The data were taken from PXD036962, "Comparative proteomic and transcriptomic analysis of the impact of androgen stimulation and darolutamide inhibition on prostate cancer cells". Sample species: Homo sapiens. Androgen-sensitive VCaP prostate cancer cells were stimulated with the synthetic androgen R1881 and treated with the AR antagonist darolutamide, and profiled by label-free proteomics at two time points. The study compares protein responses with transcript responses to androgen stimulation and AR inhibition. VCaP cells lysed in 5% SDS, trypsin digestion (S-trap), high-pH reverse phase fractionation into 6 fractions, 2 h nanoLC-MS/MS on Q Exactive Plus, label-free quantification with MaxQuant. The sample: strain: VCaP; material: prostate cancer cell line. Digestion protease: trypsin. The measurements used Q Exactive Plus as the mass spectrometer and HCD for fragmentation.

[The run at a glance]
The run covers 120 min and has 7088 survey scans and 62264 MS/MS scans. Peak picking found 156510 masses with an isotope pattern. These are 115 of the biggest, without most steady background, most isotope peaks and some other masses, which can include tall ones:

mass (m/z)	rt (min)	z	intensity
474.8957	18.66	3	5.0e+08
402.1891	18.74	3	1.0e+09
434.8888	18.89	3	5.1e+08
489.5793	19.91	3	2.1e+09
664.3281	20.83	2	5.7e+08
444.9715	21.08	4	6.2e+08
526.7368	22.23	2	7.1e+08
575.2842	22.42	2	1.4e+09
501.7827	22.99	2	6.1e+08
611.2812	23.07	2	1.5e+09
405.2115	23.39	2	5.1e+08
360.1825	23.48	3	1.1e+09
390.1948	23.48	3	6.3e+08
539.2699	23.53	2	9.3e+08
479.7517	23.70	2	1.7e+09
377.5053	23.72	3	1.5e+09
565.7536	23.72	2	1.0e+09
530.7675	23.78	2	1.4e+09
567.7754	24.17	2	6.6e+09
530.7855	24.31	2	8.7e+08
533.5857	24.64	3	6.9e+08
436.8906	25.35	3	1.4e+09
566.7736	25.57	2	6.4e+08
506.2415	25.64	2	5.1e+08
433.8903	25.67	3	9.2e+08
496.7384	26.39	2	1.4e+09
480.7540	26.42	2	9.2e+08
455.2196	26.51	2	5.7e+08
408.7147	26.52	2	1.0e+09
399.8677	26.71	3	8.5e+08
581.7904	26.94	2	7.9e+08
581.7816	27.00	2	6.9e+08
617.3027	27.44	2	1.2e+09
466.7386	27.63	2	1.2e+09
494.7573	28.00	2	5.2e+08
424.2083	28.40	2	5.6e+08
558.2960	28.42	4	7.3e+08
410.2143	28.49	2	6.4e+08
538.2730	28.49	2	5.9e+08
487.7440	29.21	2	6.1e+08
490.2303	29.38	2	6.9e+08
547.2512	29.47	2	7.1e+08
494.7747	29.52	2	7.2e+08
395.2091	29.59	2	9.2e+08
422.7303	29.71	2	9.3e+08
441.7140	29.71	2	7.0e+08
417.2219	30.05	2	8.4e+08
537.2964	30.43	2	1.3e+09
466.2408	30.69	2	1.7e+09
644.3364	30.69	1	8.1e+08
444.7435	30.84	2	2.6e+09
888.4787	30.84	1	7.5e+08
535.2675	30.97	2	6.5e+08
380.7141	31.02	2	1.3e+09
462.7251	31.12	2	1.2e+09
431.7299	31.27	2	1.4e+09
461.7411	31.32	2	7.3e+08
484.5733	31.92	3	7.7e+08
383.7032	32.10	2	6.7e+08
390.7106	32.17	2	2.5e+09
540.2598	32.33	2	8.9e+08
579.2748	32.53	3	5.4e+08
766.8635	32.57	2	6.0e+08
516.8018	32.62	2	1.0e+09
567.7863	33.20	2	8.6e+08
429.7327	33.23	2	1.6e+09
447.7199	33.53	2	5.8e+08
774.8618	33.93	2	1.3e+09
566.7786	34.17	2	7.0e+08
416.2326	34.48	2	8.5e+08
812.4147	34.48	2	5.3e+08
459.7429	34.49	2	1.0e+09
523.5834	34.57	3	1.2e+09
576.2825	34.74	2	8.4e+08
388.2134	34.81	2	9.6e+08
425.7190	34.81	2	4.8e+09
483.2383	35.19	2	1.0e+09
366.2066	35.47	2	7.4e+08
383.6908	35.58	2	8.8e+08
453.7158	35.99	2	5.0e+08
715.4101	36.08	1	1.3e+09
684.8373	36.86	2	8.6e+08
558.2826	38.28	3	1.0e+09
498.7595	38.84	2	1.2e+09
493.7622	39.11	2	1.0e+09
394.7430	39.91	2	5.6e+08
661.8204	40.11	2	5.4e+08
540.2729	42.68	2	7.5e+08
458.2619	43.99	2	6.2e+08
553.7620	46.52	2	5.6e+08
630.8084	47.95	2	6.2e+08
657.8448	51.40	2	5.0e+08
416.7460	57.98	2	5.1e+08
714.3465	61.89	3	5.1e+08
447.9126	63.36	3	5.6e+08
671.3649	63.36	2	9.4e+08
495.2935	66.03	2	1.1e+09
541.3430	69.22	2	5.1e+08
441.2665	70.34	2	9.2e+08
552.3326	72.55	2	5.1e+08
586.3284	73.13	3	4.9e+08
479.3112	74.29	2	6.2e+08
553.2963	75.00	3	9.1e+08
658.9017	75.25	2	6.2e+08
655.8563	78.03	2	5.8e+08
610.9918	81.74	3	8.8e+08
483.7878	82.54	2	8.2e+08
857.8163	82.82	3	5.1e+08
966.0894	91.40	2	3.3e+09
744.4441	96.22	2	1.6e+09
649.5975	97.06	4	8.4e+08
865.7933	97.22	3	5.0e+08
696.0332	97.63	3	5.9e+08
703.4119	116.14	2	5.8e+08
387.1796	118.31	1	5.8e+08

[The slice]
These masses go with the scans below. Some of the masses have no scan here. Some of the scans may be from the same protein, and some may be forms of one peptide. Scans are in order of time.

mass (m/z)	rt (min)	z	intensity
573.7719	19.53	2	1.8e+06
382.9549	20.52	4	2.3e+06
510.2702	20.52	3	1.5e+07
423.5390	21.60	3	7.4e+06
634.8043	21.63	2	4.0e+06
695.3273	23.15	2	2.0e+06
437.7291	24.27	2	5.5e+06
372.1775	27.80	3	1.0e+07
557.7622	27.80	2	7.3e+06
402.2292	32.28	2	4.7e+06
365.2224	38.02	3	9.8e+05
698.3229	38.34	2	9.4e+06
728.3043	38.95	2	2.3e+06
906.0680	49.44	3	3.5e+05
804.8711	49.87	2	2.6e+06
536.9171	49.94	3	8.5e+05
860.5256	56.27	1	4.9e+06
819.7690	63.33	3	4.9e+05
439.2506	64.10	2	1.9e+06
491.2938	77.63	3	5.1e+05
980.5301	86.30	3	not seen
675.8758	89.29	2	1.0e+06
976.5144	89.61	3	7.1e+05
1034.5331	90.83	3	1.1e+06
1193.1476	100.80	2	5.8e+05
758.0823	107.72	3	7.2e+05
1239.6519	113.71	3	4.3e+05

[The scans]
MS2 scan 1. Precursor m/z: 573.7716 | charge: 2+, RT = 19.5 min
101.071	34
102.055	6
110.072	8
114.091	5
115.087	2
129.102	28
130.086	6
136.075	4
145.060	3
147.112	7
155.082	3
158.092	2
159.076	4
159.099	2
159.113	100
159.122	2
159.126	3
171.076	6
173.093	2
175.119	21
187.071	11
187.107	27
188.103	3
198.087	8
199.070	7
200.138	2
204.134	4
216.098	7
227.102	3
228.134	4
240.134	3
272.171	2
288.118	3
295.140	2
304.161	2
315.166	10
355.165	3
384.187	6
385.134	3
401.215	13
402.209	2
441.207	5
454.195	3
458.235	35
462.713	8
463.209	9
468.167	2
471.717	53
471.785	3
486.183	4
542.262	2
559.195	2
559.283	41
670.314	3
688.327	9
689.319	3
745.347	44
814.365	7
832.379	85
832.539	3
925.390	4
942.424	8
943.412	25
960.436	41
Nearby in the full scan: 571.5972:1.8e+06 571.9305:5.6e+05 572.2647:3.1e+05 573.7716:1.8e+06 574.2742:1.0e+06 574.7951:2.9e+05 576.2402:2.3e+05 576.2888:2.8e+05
Hits:
* SVQSGETGPER (prob. 99%)
Source protein: BEN domain-containing protein 4 (BEND4, Q6ZU67)
Fragment assignments:
159.113	a2
832.379	y8
471.717	y9-H2O++
745.347	y7
559.283	y5
960.436	y9
458.235	y4
101.071	Imm-Q
187.107	b2
943.412	y9-NH3
175.119	y1
401.215	y3
187.071	GE internal
315.166	b3
688.327	y6
198.087	QS-H2O internal
942.424	y9-H2O
216.098	QS internal
814.365	y8-H2O
102.055	Imm-E
384.187	b4-H2O
441.207	b5-H2O
159.076	TG internal
228.134	VQ internal
188.103	QS-CO internal
145.060	SG internal
288.118	GET internal
155.082	GP internal
670.314	y6-H2O
227.102	PE internal
304.161	y2
158.092	y1-NH3
542.262	y5-NH3
200.138	VQ-CO internal

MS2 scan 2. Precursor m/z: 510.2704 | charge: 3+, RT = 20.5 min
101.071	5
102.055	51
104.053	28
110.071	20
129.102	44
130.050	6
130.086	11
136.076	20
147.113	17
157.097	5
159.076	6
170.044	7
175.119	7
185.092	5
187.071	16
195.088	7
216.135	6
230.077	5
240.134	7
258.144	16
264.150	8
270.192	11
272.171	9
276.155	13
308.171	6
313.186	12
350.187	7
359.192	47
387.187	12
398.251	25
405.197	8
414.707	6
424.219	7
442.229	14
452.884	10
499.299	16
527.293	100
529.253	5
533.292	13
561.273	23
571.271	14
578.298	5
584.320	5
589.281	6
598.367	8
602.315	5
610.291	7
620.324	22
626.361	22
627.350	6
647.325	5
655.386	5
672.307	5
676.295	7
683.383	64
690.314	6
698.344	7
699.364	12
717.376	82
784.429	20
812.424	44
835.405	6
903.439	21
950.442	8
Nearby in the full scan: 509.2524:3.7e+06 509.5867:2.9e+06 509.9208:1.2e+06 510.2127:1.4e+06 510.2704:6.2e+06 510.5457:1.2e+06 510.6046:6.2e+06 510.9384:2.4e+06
Hits:
* RIQEVGEPSKEEK (prob. 99%)
Source protein: Translocation protein SEC62 (SEC62, Q99442)
Fragment assignments:
527.293	b4
717.376	y6
683.383	b6
102.055	Imm-E
359.192	y6++
812.424	b7
129.102	y1-H2O
398.251	b3
620.324	y5
626.361	b5
903.439	y8
784.429	a7
147.113	y1
258.144	y2-H2O
187.071	GE internal
499.299	a4
571.271	PSKEE internal
442.229	EPSK internal
276.155	y2
533.292	y4
313.186	PSK internal
387.187	y3-H2O
699.364	y6-H2O
130.086	y1-NH3
270.192	b2
405.197	y3
264.150	b4++
598.367	a5
350.187	y6-H2O++
159.076	GE-CO internal
216.135	SK internal
414.707	y7-H2O++
157.097	VG internal
185.092	PS internal
101.071	Imm-Q
602.315	y5-H2O
655.386	a6

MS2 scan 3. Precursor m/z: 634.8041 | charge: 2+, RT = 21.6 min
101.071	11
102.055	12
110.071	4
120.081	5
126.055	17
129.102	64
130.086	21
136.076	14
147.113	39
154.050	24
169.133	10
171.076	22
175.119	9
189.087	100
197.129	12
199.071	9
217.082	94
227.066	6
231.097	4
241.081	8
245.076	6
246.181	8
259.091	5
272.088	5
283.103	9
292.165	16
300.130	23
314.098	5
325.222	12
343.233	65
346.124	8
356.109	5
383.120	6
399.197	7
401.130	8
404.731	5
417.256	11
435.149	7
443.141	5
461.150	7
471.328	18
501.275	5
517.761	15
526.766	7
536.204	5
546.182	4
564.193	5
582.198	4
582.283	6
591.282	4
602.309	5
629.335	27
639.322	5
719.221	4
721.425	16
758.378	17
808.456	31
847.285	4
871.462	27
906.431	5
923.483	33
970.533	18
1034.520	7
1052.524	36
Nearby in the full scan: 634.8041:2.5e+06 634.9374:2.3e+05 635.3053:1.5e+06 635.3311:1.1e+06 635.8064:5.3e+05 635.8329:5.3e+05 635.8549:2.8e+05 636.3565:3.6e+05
Hits:
* SEEDSSYKPVK (prob. 99%)
Source protein: Nipped-B-like protein (NIPBL, Q6KC79)
Fragment assignments:
189.087	a2
217.082	b2
343.233	y3
129.102	y1-H2O
147.113	y1
1052.524	y9
923.483	y8
808.456	y7
130.086	y1-NH3
471.328	y4
721.425	y6
292.165	YK internal
517.761	y9-H2O++
136.076	Imm-Y
102.055	Imm-E
197.129	PV internal
325.222	y3-H2O
169.133	PV-CO internal
199.071	b2-H2O
346.124	b3
246.181	y2
241.081	EE-H2O internal
526.766	y9++
1034.520	y9-H2O
461.150	b4
245.076	ED internal
582.283	y10-H2O++
227.066	ED-H2O internal
404.731	y7++
443.141	b4-H2O
259.091	EE internal
591.282	y10++
231.097	EE-CO internal

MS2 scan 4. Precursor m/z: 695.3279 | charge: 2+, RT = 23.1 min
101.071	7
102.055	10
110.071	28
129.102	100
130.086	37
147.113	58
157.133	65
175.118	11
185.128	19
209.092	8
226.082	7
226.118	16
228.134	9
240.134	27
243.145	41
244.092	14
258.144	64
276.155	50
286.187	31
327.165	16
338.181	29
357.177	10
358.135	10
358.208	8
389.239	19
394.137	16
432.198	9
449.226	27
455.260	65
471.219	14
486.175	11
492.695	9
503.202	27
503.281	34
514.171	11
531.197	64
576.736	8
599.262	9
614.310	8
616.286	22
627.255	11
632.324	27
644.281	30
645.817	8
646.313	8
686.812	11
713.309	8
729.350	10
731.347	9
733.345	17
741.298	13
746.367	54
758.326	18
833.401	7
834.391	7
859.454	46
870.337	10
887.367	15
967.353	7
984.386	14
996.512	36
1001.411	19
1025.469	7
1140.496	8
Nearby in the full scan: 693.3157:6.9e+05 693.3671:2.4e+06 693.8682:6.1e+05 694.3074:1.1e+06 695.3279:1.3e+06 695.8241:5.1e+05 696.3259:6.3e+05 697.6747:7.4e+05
Hits:
* KNC[+47.9847]HLNENIEK (prob. 90%)
Source protein: Isopentenyl-diphosphate Delta-isomerase 1 (IDI1, Q13907)
Fragment assignments:
129.102	y1-H2O
258.144	y2-H2O
531.197	b4
147.113	y1
746.367	y6
276.155	y2
859.454	y7
243.145	b2
130.086	y1-NH3
996.512	y8
503.281	y4
644.281	b5
110.071	Imm-H
632.324	y5
503.202	a4
616.286	a5
389.239	y3
1001.411	b8
758.326	b6
394.137	b3
226.118	b2-NH3
887.367	b7
984.386	b8-NH3
244.092	NE internal
471.219	LNEN internal
741.298	b6-NH3
514.171	b4-NH3
627.255	b5-NH3
686.812	precursor-NH3++
102.055	Imm-E
358.135	NEN internal
870.337	b7-NH3
357.177	LNE internal
492.695	b8-NH3++
228.134	LN internal
614.310	y5-H2O
226.082	NE-H2O internal

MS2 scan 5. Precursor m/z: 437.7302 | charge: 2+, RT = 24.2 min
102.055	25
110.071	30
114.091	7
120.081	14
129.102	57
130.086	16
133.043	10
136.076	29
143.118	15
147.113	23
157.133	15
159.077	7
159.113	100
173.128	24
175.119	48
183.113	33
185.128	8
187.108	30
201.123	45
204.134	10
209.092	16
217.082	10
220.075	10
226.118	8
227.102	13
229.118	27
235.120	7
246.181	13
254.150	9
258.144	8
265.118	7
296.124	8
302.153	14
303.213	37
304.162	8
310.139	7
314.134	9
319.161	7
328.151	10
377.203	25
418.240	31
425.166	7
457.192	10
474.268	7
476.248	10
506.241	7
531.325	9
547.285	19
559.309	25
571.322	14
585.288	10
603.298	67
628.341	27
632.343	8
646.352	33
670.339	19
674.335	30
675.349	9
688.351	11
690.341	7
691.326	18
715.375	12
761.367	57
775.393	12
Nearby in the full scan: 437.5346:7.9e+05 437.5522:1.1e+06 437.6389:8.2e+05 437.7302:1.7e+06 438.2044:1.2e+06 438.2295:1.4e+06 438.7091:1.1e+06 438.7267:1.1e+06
Hits:
* ISAPETEK (prob. 99%)
Source protein: Zinc finger protein 827 (ZNF827, Q17R98)
Fragment assignments:
603.298	y5
761.367	y7
129.102	y1-H2O
201.123	b2
183.113	b2-H2O
674.335	y6
377.203	y3
102.055	Imm-E
173.128	a2
147.113	y1
130.086	y1-NH3
302.153	y5++
328.151	PET internal
585.288	y5-H2O
457.192	PETE internal
254.150	b3-H2O
258.144	y2-H2O
310.139	PET-H2O internal
506.241	y4
Probably co-isolated: VEVAATER (2+), giving y1 175.119, b2 229.118, y2 304.162, y4 476.248, y5 547.285, y6 646.352, y7 775.393

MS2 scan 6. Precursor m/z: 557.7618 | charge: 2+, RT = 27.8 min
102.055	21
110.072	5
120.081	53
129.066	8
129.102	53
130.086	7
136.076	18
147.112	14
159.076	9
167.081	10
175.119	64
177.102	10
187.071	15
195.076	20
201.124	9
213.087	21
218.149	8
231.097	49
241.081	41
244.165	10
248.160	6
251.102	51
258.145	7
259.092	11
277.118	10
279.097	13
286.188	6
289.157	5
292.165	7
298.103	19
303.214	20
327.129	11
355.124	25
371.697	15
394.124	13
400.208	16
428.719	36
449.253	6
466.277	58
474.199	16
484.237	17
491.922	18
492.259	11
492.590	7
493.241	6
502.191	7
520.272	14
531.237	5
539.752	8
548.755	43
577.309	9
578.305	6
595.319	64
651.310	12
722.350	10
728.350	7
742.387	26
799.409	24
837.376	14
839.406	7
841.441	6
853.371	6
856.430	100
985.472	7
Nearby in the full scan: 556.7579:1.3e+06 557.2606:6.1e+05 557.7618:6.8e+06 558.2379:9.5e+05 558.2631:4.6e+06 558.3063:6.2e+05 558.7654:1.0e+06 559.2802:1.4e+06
Hits:
* EEGGFEYKR (prob. 99%)
Source protein: Coatomer subunit gamma-1 (COPG1, Q9Y678)
Fragment assignments:
856.430	y7
595.319	y4
175.119	y1
466.277	y3
120.081	Imm-F
231.097	a2
548.755	precursor-H2O++
241.081	b2-H2O
428.719	y7++
742.387	y5
355.124	b4-H2O
799.409	y6
102.055	a1
303.214	y2
298.103	b3-H2O
136.076	Imm-Y
484.237	y8-H2O++
400.208	y6++
371.697	y5++
187.071	EG internal
259.092	b2
277.118	FE internal
577.309	y4-H2O
159.076	EG-CO internal
985.472	y8
839.406	y7-NH3
502.191	b5-H2O
292.165	YK internal
493.241	y8++
449.253	y3-NH3
286.188	y2-NH3
289.157	y4-H2O++

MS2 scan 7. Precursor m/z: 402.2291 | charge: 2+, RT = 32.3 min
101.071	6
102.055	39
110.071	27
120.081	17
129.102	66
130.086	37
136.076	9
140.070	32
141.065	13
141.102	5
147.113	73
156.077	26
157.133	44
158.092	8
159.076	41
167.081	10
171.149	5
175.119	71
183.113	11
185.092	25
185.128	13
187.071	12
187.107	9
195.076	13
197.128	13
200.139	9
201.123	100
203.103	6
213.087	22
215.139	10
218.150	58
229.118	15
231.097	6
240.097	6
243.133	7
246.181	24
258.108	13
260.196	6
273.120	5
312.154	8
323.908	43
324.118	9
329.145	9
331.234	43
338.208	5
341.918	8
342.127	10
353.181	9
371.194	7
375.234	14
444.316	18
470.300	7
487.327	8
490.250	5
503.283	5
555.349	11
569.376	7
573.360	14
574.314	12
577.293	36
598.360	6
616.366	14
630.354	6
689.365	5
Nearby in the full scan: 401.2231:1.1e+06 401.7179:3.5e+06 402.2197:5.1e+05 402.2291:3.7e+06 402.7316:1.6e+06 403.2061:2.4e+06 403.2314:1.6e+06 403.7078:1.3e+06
Hits:
* ETEILAK (prob. 99%)
Source protein: Microtubule-actin cross-linking factor 1, isoforms 1/2/3/4/5 (MACF1, Q9UPN3)
Fragment assignments:
201.123	y2-NH3
147.113	y1
129.102	y1-H2O
218.150	y2
331.234	y3
102.055	a1
130.086	y1-NH3
213.087	b2-H2O
444.316	y4
573.360	y5
555.349	y5-H2O
342.127	b3-H2O
200.139	y2-H2O
231.097	b2
203.103	a2

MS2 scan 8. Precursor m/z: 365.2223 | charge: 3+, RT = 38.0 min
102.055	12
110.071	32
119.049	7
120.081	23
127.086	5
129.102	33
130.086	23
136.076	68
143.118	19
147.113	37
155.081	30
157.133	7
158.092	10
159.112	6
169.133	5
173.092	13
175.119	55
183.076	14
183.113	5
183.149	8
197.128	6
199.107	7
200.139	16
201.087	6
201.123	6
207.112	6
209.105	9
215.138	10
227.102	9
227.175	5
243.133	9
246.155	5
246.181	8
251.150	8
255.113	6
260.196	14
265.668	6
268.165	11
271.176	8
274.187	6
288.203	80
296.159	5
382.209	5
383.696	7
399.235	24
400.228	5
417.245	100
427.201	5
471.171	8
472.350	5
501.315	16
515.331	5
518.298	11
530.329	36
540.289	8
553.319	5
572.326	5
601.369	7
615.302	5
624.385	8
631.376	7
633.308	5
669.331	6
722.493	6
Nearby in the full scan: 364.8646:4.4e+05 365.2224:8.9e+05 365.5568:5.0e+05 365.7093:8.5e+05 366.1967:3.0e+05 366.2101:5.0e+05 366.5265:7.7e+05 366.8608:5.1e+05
Hits:
* YAHHLLLVK (prob. 99%)
Source protein: Single-minded homolog 2 (SIM2, Q14190)
Fragment assignments:
136.076	Imm-Y
147.113	y1
129.102	y1-H2O
110.071	Imm-H
130.086	y1-NH3
246.181	y2
722.493	y6
207.112	a2
255.113	b4++
472.350	y4

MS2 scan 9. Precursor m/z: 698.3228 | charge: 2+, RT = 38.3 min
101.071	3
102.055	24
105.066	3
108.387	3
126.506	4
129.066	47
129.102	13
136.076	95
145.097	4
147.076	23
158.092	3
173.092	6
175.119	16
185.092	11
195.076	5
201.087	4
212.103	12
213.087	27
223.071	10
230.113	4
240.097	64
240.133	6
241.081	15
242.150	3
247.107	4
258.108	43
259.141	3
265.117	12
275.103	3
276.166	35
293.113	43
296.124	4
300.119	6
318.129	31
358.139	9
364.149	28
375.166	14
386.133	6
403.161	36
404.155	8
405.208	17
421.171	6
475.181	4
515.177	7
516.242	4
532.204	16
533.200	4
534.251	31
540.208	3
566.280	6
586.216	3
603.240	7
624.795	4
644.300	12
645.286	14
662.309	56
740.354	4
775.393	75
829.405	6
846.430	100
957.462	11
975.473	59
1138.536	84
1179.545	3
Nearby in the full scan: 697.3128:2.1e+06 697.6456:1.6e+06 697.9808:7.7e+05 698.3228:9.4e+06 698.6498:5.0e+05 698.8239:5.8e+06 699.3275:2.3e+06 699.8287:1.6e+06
Hits:
* EQYEALQEETR (prob. 99%)
Source protein: Microtubule-actin cross-linking factor 1, isoforms 1/2/3/4/5 (MACF1, Q9UPN3)
Fragment assignments:
846.430	y7
136.076	Imm-Y
1138.536	y9
775.393	y6
240.097	b2-H2O
975.473	y8
662.309	y5
293.113	YE internal
258.108	b2
403.161	b3-H2O
276.166	y2
534.251	y4
364.149	YEA internal
102.055	a1
405.208	y3
532.204	b4-H2O
175.119	y1
241.081	b2-NH3
645.286	y5-NH3
265.117	YE-CO internal
644.300	y5-H2O
957.462	y8-H2O
603.240	b5-H2O
173.092	EA-CO internal
421.171	b3
829.405	y7-NH3
230.113	a2
201.087	EA internal
516.242	y4-H2O
624.795	y10-H2O++
259.141	y2-NH3
242.150	LQ internal
158.092	y1-NH3
275.103	YE-H2O internal
101.071	Imm-Q

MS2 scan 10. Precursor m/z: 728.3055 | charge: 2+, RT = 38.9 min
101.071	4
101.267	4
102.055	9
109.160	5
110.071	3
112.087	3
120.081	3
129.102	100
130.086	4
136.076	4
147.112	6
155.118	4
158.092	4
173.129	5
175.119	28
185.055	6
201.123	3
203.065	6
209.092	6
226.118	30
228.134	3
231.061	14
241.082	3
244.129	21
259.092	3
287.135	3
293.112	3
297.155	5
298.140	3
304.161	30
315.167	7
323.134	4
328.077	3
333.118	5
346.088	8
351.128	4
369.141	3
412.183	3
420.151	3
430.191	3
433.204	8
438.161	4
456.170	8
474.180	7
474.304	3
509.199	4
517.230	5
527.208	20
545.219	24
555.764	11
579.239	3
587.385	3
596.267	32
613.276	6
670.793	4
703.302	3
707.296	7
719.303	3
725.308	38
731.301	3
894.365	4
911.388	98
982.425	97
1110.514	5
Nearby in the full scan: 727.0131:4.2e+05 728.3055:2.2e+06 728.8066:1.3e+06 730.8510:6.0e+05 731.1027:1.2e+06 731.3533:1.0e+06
Hits:
* DDDKAWEYEER (prob. 99%)
Source protein: Nipped-B-like protein (NIPBL, Q6KC79)
Fragment assignments:
911.388	y6
982.425	y7
725.308	y5
596.267	y4
304.161	y2
175.119	y1
545.219	b5
244.129	DK internal
527.208	b5-H2O
231.061	b2
555.764	y8++
102.055	Imm-E
456.170	b4-H2O
346.088	b3
433.204	y3
707.296	y5-H2O
315.167	DKA internal
474.180	b4
613.276	y9++
203.065	a2
1110.514	y8
136.076	Imm-Y
670.793	y10++
894.365	y6-NH3
158.092	y1-NH3
731.301	b6
703.302	a6
430.191	DDKA internal
328.077	b3-H2O
112.087	Imm-R-NH3
259.092	EE internal
241.082	EE-H2O internal
287.135	y2-NH3
719.303	precursor-H2O++
579.239	y4-NH3
293.112	EY internal

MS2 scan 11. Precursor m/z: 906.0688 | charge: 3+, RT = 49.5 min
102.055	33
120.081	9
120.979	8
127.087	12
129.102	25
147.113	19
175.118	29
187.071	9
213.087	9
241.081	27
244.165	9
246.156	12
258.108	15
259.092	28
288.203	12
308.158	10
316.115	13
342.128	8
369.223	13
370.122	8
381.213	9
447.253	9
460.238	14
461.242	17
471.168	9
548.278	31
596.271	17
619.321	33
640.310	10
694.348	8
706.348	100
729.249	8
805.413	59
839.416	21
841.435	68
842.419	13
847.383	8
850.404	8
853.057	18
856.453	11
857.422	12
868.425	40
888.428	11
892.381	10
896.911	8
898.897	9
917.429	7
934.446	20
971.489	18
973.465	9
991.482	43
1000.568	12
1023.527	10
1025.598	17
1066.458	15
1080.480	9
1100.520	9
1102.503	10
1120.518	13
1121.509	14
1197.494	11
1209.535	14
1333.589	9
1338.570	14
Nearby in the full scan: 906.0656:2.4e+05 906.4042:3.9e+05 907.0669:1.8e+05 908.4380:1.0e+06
Hits:
* LLM[+15.9949]EHLDPDEEEEEGEVSASTNAR (prob. 99%)
Source protein: Nipped-B-like protein (NIPBL, Q6KC79)
Fragment assignments:
706.348	y7
805.413	y8
991.482	y10
868.425	b7
619.321	y6
102.055	Imm-E
548.278	y5
175.118	y1
259.092	EE internal
241.081	EE-H2O internal
934.446	y9
596.271	b10-H2O++
461.242	y4
1209.535	b10
1338.570	b11
1120.518	y11
316.115	EEG internal
246.156	y2
640.310	b5
1102.503	y11-H2O
471.168	PDEE internal
187.071	EG internal
213.087	DP internal
973.465	y10-H2O
850.404	b7-H2O
342.128	PDE internal
917.429	y9-NH3

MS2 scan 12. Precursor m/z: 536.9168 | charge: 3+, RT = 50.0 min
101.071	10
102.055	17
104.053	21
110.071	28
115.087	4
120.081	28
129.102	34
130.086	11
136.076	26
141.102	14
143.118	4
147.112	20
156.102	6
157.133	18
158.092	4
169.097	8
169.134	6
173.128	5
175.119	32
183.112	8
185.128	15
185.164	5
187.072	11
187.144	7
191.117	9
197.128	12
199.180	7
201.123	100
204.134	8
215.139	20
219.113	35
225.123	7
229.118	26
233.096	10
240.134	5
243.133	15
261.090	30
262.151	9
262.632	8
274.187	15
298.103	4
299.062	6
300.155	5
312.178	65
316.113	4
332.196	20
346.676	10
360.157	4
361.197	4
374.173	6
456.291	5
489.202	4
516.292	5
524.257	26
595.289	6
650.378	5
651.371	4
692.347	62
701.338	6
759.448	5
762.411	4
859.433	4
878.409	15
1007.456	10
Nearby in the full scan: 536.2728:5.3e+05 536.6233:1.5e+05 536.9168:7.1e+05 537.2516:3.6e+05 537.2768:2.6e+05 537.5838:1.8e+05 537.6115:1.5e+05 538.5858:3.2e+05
Hits:
* DIMEIEGEPAPDHR (prob. 99%)
Source protein: Microtubule-actin cross-linking factor 1, isoforms 1/2/3/4/5 (MACF1, Q9UPN3)
Fragment assignments:
201.123	a2
312.178	y2
692.347	y6
175.119	y1
261.090	ME internal
110.071	Imm-H
524.257	y4
229.118	b2
104.053	Imm-M
215.139	EI-CO internal
102.055	Imm-E
243.133	EI internal
878.409	y8
141.102	PA-CO internal
187.072	EG internal
233.096	ME-CO internal
346.676	y6++
1007.456	y9
169.097	PA internal
262.632	y4++
225.123	EI-H2O internal
374.173	IME internal
595.289	y5
300.155	IEG internal
489.202	b4
316.113	EGE internal
360.157	b3
298.103	EGE-H2O internal
158.092	y1-NH3

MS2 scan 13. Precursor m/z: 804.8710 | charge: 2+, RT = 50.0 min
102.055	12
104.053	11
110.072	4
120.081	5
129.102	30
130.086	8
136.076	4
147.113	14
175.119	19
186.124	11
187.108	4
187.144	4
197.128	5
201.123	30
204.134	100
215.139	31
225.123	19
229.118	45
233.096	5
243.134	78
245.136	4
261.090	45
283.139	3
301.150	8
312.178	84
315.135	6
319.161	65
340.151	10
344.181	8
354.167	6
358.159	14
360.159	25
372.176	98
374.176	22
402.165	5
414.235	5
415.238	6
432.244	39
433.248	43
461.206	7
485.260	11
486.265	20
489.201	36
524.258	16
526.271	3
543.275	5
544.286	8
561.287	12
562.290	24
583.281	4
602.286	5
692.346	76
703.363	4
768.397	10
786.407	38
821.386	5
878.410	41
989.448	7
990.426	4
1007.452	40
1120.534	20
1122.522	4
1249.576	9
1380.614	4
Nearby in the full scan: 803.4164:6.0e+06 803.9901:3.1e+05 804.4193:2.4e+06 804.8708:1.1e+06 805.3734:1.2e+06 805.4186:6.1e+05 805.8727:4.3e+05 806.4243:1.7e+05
The same neutral mass as scan 12, in a different charge state and at about the same time. Shared peaks include scan 12's b3, b4, y1, y2, y4, y6, y8 and y9.
Hits:
* DIMEIEGEPAPDHR (prob. 99%)
Source protein: Microtubule-actin cross-linking factor 1, isoforms 1/2/3/4/5 (MACF1, Q9UPN3)
Fragment assignments:
372.176	EIE internal
312.178	y2
692.346	y6
229.118	b2
878.410	y8
1007.452	y9
489.201	b4
201.123	a2
360.159	b3
374.176	IME internal
1120.534	y10
175.119	y1
524.258	y4
102.055	Imm-E
104.053	Imm-M
1249.576	y11
989.448	y9-H2O
461.206	a4
354.167	EIE-H2O internal
821.386	y7
602.286	b5
990.426	y9-NH3
1380.614	y12
110.072	Imm-H

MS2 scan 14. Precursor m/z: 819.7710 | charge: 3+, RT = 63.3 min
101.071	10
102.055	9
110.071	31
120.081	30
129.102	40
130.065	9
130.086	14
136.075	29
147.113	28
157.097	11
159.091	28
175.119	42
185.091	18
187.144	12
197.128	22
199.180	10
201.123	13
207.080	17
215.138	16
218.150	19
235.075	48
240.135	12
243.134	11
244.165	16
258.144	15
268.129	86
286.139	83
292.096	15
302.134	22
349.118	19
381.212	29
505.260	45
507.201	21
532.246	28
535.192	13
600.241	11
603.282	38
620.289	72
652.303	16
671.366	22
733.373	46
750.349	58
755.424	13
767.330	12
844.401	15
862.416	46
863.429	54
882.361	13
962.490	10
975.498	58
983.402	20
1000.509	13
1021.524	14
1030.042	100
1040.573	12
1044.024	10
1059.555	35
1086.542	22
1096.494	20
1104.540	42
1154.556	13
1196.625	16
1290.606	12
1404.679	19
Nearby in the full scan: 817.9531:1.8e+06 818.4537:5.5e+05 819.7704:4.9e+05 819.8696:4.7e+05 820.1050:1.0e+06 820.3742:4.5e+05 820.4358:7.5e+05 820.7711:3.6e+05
Hits:
* [+27.9949]-GVTIPYRPKPSSSPVIFAGGQDR (prob. 85%)
Source protein: Poly(rC)-binding protein 2 (PCBP2, Q15366)
Fragment assignments:
1030.042	y19++
268.129	b3-H2O
286.139	b3
750.349	y7
863.429	y8
175.119	y1
603.282	y6
1059.555	y10
120.081	Imm-F
381.212	b4-H2O
136.075	Imm-Y
532.246	y5
197.128	PV internal
185.091	b2
215.138	TI internal
258.144	a3
1021.524	y19-NH3++
201.123	VT internal
187.144	TI-CO internal
1040.573	b9
157.097	a2
101.071	Imm-Q
962.490	y9

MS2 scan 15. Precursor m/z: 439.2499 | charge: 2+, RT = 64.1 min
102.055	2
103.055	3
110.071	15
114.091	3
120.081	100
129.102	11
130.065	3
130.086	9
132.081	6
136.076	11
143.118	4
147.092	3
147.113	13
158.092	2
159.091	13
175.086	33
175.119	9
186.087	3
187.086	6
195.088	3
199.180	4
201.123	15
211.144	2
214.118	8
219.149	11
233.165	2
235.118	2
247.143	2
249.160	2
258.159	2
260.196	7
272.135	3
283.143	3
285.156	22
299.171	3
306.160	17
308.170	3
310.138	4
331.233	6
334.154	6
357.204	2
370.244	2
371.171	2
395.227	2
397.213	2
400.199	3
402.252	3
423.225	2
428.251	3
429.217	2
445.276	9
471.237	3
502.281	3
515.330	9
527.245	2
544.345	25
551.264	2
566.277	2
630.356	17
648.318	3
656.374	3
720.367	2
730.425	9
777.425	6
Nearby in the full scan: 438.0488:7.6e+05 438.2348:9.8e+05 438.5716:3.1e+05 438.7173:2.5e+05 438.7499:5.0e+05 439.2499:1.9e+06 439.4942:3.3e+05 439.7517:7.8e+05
Hits:
* FWVNALK (prob. 99%)
Source protein: Plexin-B3 (PLXNB3, Q9ULL4)
Fragment assignments:
120.081	Imm-F
544.345	y5
285.156	VNA internal
306.160	a2
159.091	Imm-W
147.113	y1
129.102	y1-H2O
730.425	y6
130.086	y1-NH3
445.276	y4
214.118	VN internal
260.196	y2
331.233	y3
334.154	b2
299.171	NAL internal
400.199	WVN internal
186.087	NA internal
471.237	WVNA internal
428.251	y4-NH3
158.092	NA-CO internal
357.204	y6-NH3++

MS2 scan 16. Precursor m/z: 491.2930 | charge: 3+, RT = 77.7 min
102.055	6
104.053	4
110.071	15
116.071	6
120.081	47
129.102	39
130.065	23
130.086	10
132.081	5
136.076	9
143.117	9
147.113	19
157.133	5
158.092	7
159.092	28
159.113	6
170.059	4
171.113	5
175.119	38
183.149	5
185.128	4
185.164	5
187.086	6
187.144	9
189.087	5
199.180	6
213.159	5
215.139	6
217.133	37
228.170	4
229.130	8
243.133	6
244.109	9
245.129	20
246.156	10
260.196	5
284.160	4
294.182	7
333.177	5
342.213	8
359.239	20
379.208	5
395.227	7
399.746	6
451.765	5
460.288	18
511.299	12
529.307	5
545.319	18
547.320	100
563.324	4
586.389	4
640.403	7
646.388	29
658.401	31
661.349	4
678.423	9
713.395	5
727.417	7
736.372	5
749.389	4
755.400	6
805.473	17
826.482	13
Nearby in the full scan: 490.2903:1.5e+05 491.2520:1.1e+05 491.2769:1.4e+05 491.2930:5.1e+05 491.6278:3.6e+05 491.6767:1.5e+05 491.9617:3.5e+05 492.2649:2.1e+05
Hits:
* VKELLGWVSTLAR (prob. 98%)
Source protein: Microtubule-actin cross-linking factor 1, isoforms 1/2/3/4/5 (MACF1, Q9UPN3)
Fragment assignments:
547.320	y5
175.119	y1
646.388	y6
159.092	Imm-W
359.239	y3
460.288	y4
826.482	b7
246.156	y2
229.130	y2-NH3
342.213	y3-NH3
158.092	y1-NH3
640.403	b6
102.055	Imm-E
529.307	y5-H2O
228.170	b2

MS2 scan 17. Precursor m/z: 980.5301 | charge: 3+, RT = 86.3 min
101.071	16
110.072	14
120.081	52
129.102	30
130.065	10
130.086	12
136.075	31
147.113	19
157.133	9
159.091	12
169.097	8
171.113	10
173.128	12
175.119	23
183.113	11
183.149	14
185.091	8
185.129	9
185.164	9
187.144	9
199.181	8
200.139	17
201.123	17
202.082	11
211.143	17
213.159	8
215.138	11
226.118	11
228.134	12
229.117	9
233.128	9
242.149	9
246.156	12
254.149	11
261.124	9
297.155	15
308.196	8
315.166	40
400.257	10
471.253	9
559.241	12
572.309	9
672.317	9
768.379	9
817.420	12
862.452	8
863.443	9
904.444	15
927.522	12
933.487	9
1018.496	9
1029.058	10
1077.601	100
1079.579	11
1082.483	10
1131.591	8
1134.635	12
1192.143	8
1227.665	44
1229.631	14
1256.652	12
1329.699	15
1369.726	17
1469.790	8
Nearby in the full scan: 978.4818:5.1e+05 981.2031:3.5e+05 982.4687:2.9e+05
Hits: unidentified

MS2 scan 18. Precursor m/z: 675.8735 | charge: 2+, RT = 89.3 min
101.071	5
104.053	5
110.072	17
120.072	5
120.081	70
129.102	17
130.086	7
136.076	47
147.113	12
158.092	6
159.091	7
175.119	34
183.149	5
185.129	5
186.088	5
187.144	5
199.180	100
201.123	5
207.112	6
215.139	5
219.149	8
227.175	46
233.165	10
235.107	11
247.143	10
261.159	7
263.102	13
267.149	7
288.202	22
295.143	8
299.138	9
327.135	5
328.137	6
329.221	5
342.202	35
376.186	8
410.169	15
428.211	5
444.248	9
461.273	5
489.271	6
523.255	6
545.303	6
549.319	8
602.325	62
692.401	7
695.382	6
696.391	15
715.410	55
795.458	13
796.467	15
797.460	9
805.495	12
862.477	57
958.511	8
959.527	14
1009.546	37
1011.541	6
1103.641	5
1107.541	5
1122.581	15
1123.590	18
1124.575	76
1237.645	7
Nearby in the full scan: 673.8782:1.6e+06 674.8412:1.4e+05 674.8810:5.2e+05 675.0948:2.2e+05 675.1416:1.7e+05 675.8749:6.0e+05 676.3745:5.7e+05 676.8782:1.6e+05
Hits:
* LLDFFLGQEIR (prob. 99%)
Source protein: Metal transporter CNNM4 (CNNM4, Q6P4Q7)
Fragment assignments:
199.180	a2
1124.575	y9
120.081	Imm-F
602.325	y5
862.477	y7
715.410	y6
227.175	b2
1009.546	y8
342.202	b3
175.119	y1
288.202	y2
410.169	DFF internal
263.102	DF internal
235.107	DF-CO internal
233.165	FL-CO internal
376.186	LDF internal
295.143	FF internal
1237.645	y10
261.159	FL internal
267.149	FF-CO internal
545.303	y4
523.255	LDFF internal
489.271	b4
158.092	y1-NH3
461.273	a4
1107.541	y9-NH3
186.088	GQ internal
428.211	LGQE internal
101.071	Imm-Q

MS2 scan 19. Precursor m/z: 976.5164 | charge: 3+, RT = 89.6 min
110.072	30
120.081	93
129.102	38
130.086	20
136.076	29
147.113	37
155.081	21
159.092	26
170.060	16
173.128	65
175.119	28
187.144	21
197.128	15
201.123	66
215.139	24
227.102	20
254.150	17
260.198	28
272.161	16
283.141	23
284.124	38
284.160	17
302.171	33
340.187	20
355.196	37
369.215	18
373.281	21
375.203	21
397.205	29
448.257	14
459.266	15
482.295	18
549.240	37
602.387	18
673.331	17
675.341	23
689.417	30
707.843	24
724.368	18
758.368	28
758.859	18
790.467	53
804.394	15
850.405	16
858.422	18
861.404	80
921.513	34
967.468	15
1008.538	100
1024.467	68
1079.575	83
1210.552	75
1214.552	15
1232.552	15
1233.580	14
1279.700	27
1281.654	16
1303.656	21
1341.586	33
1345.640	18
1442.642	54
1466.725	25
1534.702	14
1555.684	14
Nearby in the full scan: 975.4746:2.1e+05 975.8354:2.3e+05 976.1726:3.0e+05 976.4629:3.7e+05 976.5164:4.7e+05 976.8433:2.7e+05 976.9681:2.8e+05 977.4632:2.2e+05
Hits:
* SLTPGQEHPPPASSFLSLASMTSSAALLK as its M+2 isotope (prob. 90%)
Source protein: Zinc finger protein 827 (ZNF827, Q17R98)
Fragment assignments:
1008.538	y10
120.081	Imm-F
1079.575	y11
201.123	b2
173.128	a2
790.467	y8
129.102	y1-H2O
147.113	y1
549.240	PGQEH internal
921.513	y9
302.171	b3
110.072	Imm-H
689.417	y7
260.198	y2
758.368	b15-H2O++
1279.700	y13
215.139	LT internal
283.141	PGQ internal
1303.656	y26-H2O++
155.081	PG internal
373.281	y3
187.144	y3++
130.086	y1-NH3
369.215	LTPG internal
858.422	b17-H2O++
758.859	b15-NH3++
602.387	y6
284.160	b3-H2O
254.150	SLA-H2O internal
850.405	b8
272.161	SLA internal
197.128	LT-H2O internal

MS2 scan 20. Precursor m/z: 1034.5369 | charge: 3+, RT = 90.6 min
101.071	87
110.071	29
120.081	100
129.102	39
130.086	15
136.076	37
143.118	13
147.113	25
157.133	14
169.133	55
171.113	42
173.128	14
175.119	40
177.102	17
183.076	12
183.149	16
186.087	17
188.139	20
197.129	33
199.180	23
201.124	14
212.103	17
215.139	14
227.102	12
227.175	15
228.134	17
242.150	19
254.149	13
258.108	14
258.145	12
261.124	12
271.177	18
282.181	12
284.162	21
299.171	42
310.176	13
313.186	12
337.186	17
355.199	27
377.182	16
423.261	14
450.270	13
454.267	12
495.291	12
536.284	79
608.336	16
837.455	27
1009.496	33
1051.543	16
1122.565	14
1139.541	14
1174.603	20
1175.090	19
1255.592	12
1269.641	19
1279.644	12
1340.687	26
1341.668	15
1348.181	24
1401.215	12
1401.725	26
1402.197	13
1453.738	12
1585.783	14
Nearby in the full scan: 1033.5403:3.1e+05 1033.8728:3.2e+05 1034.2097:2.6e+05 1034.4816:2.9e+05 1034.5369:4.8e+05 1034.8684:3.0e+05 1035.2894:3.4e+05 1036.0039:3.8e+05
Hits:
* LGQPVSAVAALQADGHMIAFLGDTQGQLYK as its M+2 isotope (prob. 90%)
Source protein: Plexin-B3 (PLXNB3, Q9ULL4)
Fragment assignments:
120.081	Imm-F
101.071	Imm-Q
171.113	b2
299.171	b3
129.102	y1-H2O
136.076	Imm-Y
1009.496	y9
110.071	Imm-H
355.199	PVSA internal
837.455	y7
1340.687	y12
1401.725	y27++ isotope
147.113	y1
284.162	PVS internal
1174.603	y22++
1269.641	y11
242.150	AVA internal
271.177	a3
608.336	y5
130.086	y1-NH3
1122.565	y10
423.261	y3
310.176	y2
143.118	a2
258.145	VSA internal
454.267	PVSAV internal
1401.215	y27++
313.186	ALQ internal
495.291	b5

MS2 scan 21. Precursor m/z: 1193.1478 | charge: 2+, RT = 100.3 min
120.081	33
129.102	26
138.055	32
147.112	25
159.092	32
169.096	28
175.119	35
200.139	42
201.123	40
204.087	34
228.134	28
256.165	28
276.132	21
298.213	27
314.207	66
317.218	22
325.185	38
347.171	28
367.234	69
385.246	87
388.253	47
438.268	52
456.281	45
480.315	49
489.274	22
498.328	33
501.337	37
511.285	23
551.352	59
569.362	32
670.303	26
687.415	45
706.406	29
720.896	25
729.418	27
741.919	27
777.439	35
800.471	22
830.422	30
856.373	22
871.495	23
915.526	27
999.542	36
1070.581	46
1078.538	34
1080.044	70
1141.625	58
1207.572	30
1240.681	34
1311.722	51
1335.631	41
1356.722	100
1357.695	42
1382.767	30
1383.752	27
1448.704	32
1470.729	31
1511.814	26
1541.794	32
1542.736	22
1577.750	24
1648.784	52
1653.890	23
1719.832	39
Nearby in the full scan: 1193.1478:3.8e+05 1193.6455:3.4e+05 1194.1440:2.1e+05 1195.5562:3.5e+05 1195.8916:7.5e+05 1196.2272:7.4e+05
Hits:
* SILALAFQANPNSEEIWLAAVK (prob. 99%)
Source protein: Pre-mRNA-processing factor 6 (PRPF6, O94906)
Fragment assignments:
1356.722	y12
385.246	b4
367.234	b4-H2O
314.207	b3
551.352	b6-H2O
480.315	b5-H2O
388.253	y4
687.415	y6
201.123	b2
501.337	y5
1240.681	b12
498.328	b5
120.081	Imm-F
159.092	Imm-W
1541.794	y14
569.362	b6
256.165	ALA internal
347.171	AFQ internal
298.213	ILA internal
915.526	b9
129.102	y1-H2O
670.303	PNSEEI internal
147.112	y1
317.218	y3

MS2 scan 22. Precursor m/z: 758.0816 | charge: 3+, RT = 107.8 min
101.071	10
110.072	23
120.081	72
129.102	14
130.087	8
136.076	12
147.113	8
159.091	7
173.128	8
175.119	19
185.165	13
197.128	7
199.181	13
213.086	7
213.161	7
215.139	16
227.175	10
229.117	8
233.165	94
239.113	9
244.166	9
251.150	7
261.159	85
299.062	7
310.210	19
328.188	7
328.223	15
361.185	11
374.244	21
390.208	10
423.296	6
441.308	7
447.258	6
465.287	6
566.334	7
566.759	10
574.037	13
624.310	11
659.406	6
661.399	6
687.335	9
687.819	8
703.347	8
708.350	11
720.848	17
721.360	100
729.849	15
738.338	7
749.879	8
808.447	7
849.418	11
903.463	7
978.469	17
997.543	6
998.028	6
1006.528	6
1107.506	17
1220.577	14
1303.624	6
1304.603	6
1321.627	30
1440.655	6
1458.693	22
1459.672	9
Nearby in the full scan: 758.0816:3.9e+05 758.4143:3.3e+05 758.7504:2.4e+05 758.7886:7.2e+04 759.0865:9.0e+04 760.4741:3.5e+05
Hits:
* LFLLTLIHTLEEQPSFSQR (prob. 99%)
Source protein: Plexin-B3 (PLXNB3, Q9ULL4)
Fragment assignments:
721.360	y6
233.165	a2
261.159	b2
120.081	Imm-F
1321.627	y11
110.072	Imm-H
1458.693	y12
374.244	b3
310.210	LLT-H2O internal
175.119	y1
1107.506	y9
720.848	y12-H2O++
978.469	y8
215.139	LT internal
328.223	LLT internal
729.849	y12++
1220.577	y10
199.181	LL-CO internal
849.418	y7
361.185	y6++
624.310	y5
101.071	Imm-Q
227.175	LL internal
390.208	y3
239.113	HT internal
703.347	y6-H2O
197.128	LT-H2O internal
251.150	IH internal
441.308	LLTL internal
1006.528	y17++
998.028	y17-NH3++
997.543	y17-H2O++
1303.624	y11-H2O
1304.603	y11-NH3

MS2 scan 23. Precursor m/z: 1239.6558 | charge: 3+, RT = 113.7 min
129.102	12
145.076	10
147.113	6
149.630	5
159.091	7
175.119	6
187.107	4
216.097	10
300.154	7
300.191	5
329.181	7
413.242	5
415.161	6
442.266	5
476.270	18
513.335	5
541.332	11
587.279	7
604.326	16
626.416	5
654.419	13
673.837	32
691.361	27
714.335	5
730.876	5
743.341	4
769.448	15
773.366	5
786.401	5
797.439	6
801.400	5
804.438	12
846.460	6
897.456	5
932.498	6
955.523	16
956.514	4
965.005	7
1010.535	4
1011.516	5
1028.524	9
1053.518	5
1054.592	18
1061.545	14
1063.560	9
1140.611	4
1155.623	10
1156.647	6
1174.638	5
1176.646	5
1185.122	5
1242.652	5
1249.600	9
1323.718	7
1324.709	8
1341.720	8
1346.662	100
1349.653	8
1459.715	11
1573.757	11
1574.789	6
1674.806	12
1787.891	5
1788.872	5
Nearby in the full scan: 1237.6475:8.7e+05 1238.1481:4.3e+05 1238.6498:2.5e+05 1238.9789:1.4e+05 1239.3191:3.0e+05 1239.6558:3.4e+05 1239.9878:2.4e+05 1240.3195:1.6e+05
Hits:
* KIDALLDWVTSVGSSGGQLLTNLPGMEQLSGASLEK as its M+2 isotope (prob. 95%)
Source protein: Microtubule-actin cross-linking factor 1, isoforms 1/2/3/4/5 (MACF1, Q9UPN3)
Fragment assignments:
1346.662	y13
673.837	y13++
691.361	y7
1054.592	b9
476.270	y4
604.326	y6
955.523	b8
769.448	b7
1061.545	y10
654.419	b6
1674.806	y16
804.438	y8
129.102	y1-H2O
541.332	b5
1155.623	b10
216.097	TN internal
1063.560	y21-NH3++
1249.600	y12
1324.709	b12-NH3
1341.720	b12
1323.718	b12-H2O
159.091	Imm-W
300.154	IDA internal
329.181	LTN internal
932.498	y9
147.113	y1
415.161	PGME internal
1176.646	b23-NH3++
513.335	a5
626.416	a6
1185.122	b23++
442.266	LLTN internal
1787.891	y17
1242.652	b11
187.107	SV internal

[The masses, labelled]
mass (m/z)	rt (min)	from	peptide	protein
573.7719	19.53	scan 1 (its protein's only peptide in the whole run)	SVQSGETGPER	BEND4 (rests on one peptide)
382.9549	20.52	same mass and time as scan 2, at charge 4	RIQEVGEPSKEEK	SEC62
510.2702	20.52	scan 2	RIQEVGEPSKEEK	SEC62
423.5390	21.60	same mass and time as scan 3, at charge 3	SEEDSSYKPVK	NIPBL
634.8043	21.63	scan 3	SEEDSSYKPVK	NIPBL
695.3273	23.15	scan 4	KNC[+47.9847]HLNENIEK	IDI1
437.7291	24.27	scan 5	ISAPETEK	ZNF827
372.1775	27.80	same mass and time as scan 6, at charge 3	EEGGFEYKR	COPG1
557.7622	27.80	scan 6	EEGGFEYKR	COPG1
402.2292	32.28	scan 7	ETEILAK	MACF1
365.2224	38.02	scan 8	YAHHLLLVK	SIM2
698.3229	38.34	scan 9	EQYEALQEETR	MACF1
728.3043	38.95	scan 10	DDDKAWEYEER	NIPBL
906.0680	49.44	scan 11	LLM[+15.9949]EHLDPDEEEEEGEVSASTNAR	NIPBL
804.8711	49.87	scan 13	DIMEIEGEPAPDHR	MACF1
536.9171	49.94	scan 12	DIMEIEGEPAPDHR	MACF1
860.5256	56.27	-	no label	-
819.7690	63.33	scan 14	[+27.9949]-GVTIPYRPKPSSSPVIFAGGQDR	PCBP2
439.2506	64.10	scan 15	FWVNALK	PLXNB3
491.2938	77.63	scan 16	VKELLGWVSTLAR	MACF1
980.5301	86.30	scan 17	no label	-
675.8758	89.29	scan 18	LLDFFLGQEIR	CNNM4
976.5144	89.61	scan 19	SLTPGQEHPPPASSFLSLASMTSSAALLK as its M+2 isotope	ZNF827
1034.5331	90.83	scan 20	LGQPVSAVAALQADGHMIAFLGDTQGQLYK as its M+2 isotope	PLXNB3
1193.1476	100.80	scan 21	SILALAFQANPNSEEIWLAAVK	PRPF6
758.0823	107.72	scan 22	LFLLTLIHTLEEQPSFSQR	PLXNB3
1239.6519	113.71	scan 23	KIDALLDWVTSVGSSGGQLLTNLPGMEQLSGASLEK as its M+2 isotope	MACF1

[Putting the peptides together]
- Scans 3, 10 and 11: 3 peptides of Nipped-B-like protein (NIPBL, Q6KC79). These scans cover residues 1110-1120, 1958-1968 and 2623-2646 of its 2804 residues.
- Scans 5 and 19: 2 peptides of Zinc finger protein 827 (ZNF827, Q17R98). These scans cover residues 264-292 and 791-798 of its 1081 residues.
- Scans 7, 9, 12, 13, 16 and 23: 5 peptides of Microtubule-actin cross-linking factor 1, isoforms 1/2/3/4/5 (MACF1, Q9UPN3). These scans cover residues 361-367, 1431-1443, 3708-3718, 3751-3786 and 4067-4080 of its 7388 residues.
- Scans 15, 20 and 22: 3 peptides of Plexin-B3 (PLXNB3, Q9ULL4). These scans cover residues 393-422, 1381-1399 and 1759-1765 of its 1909 residues.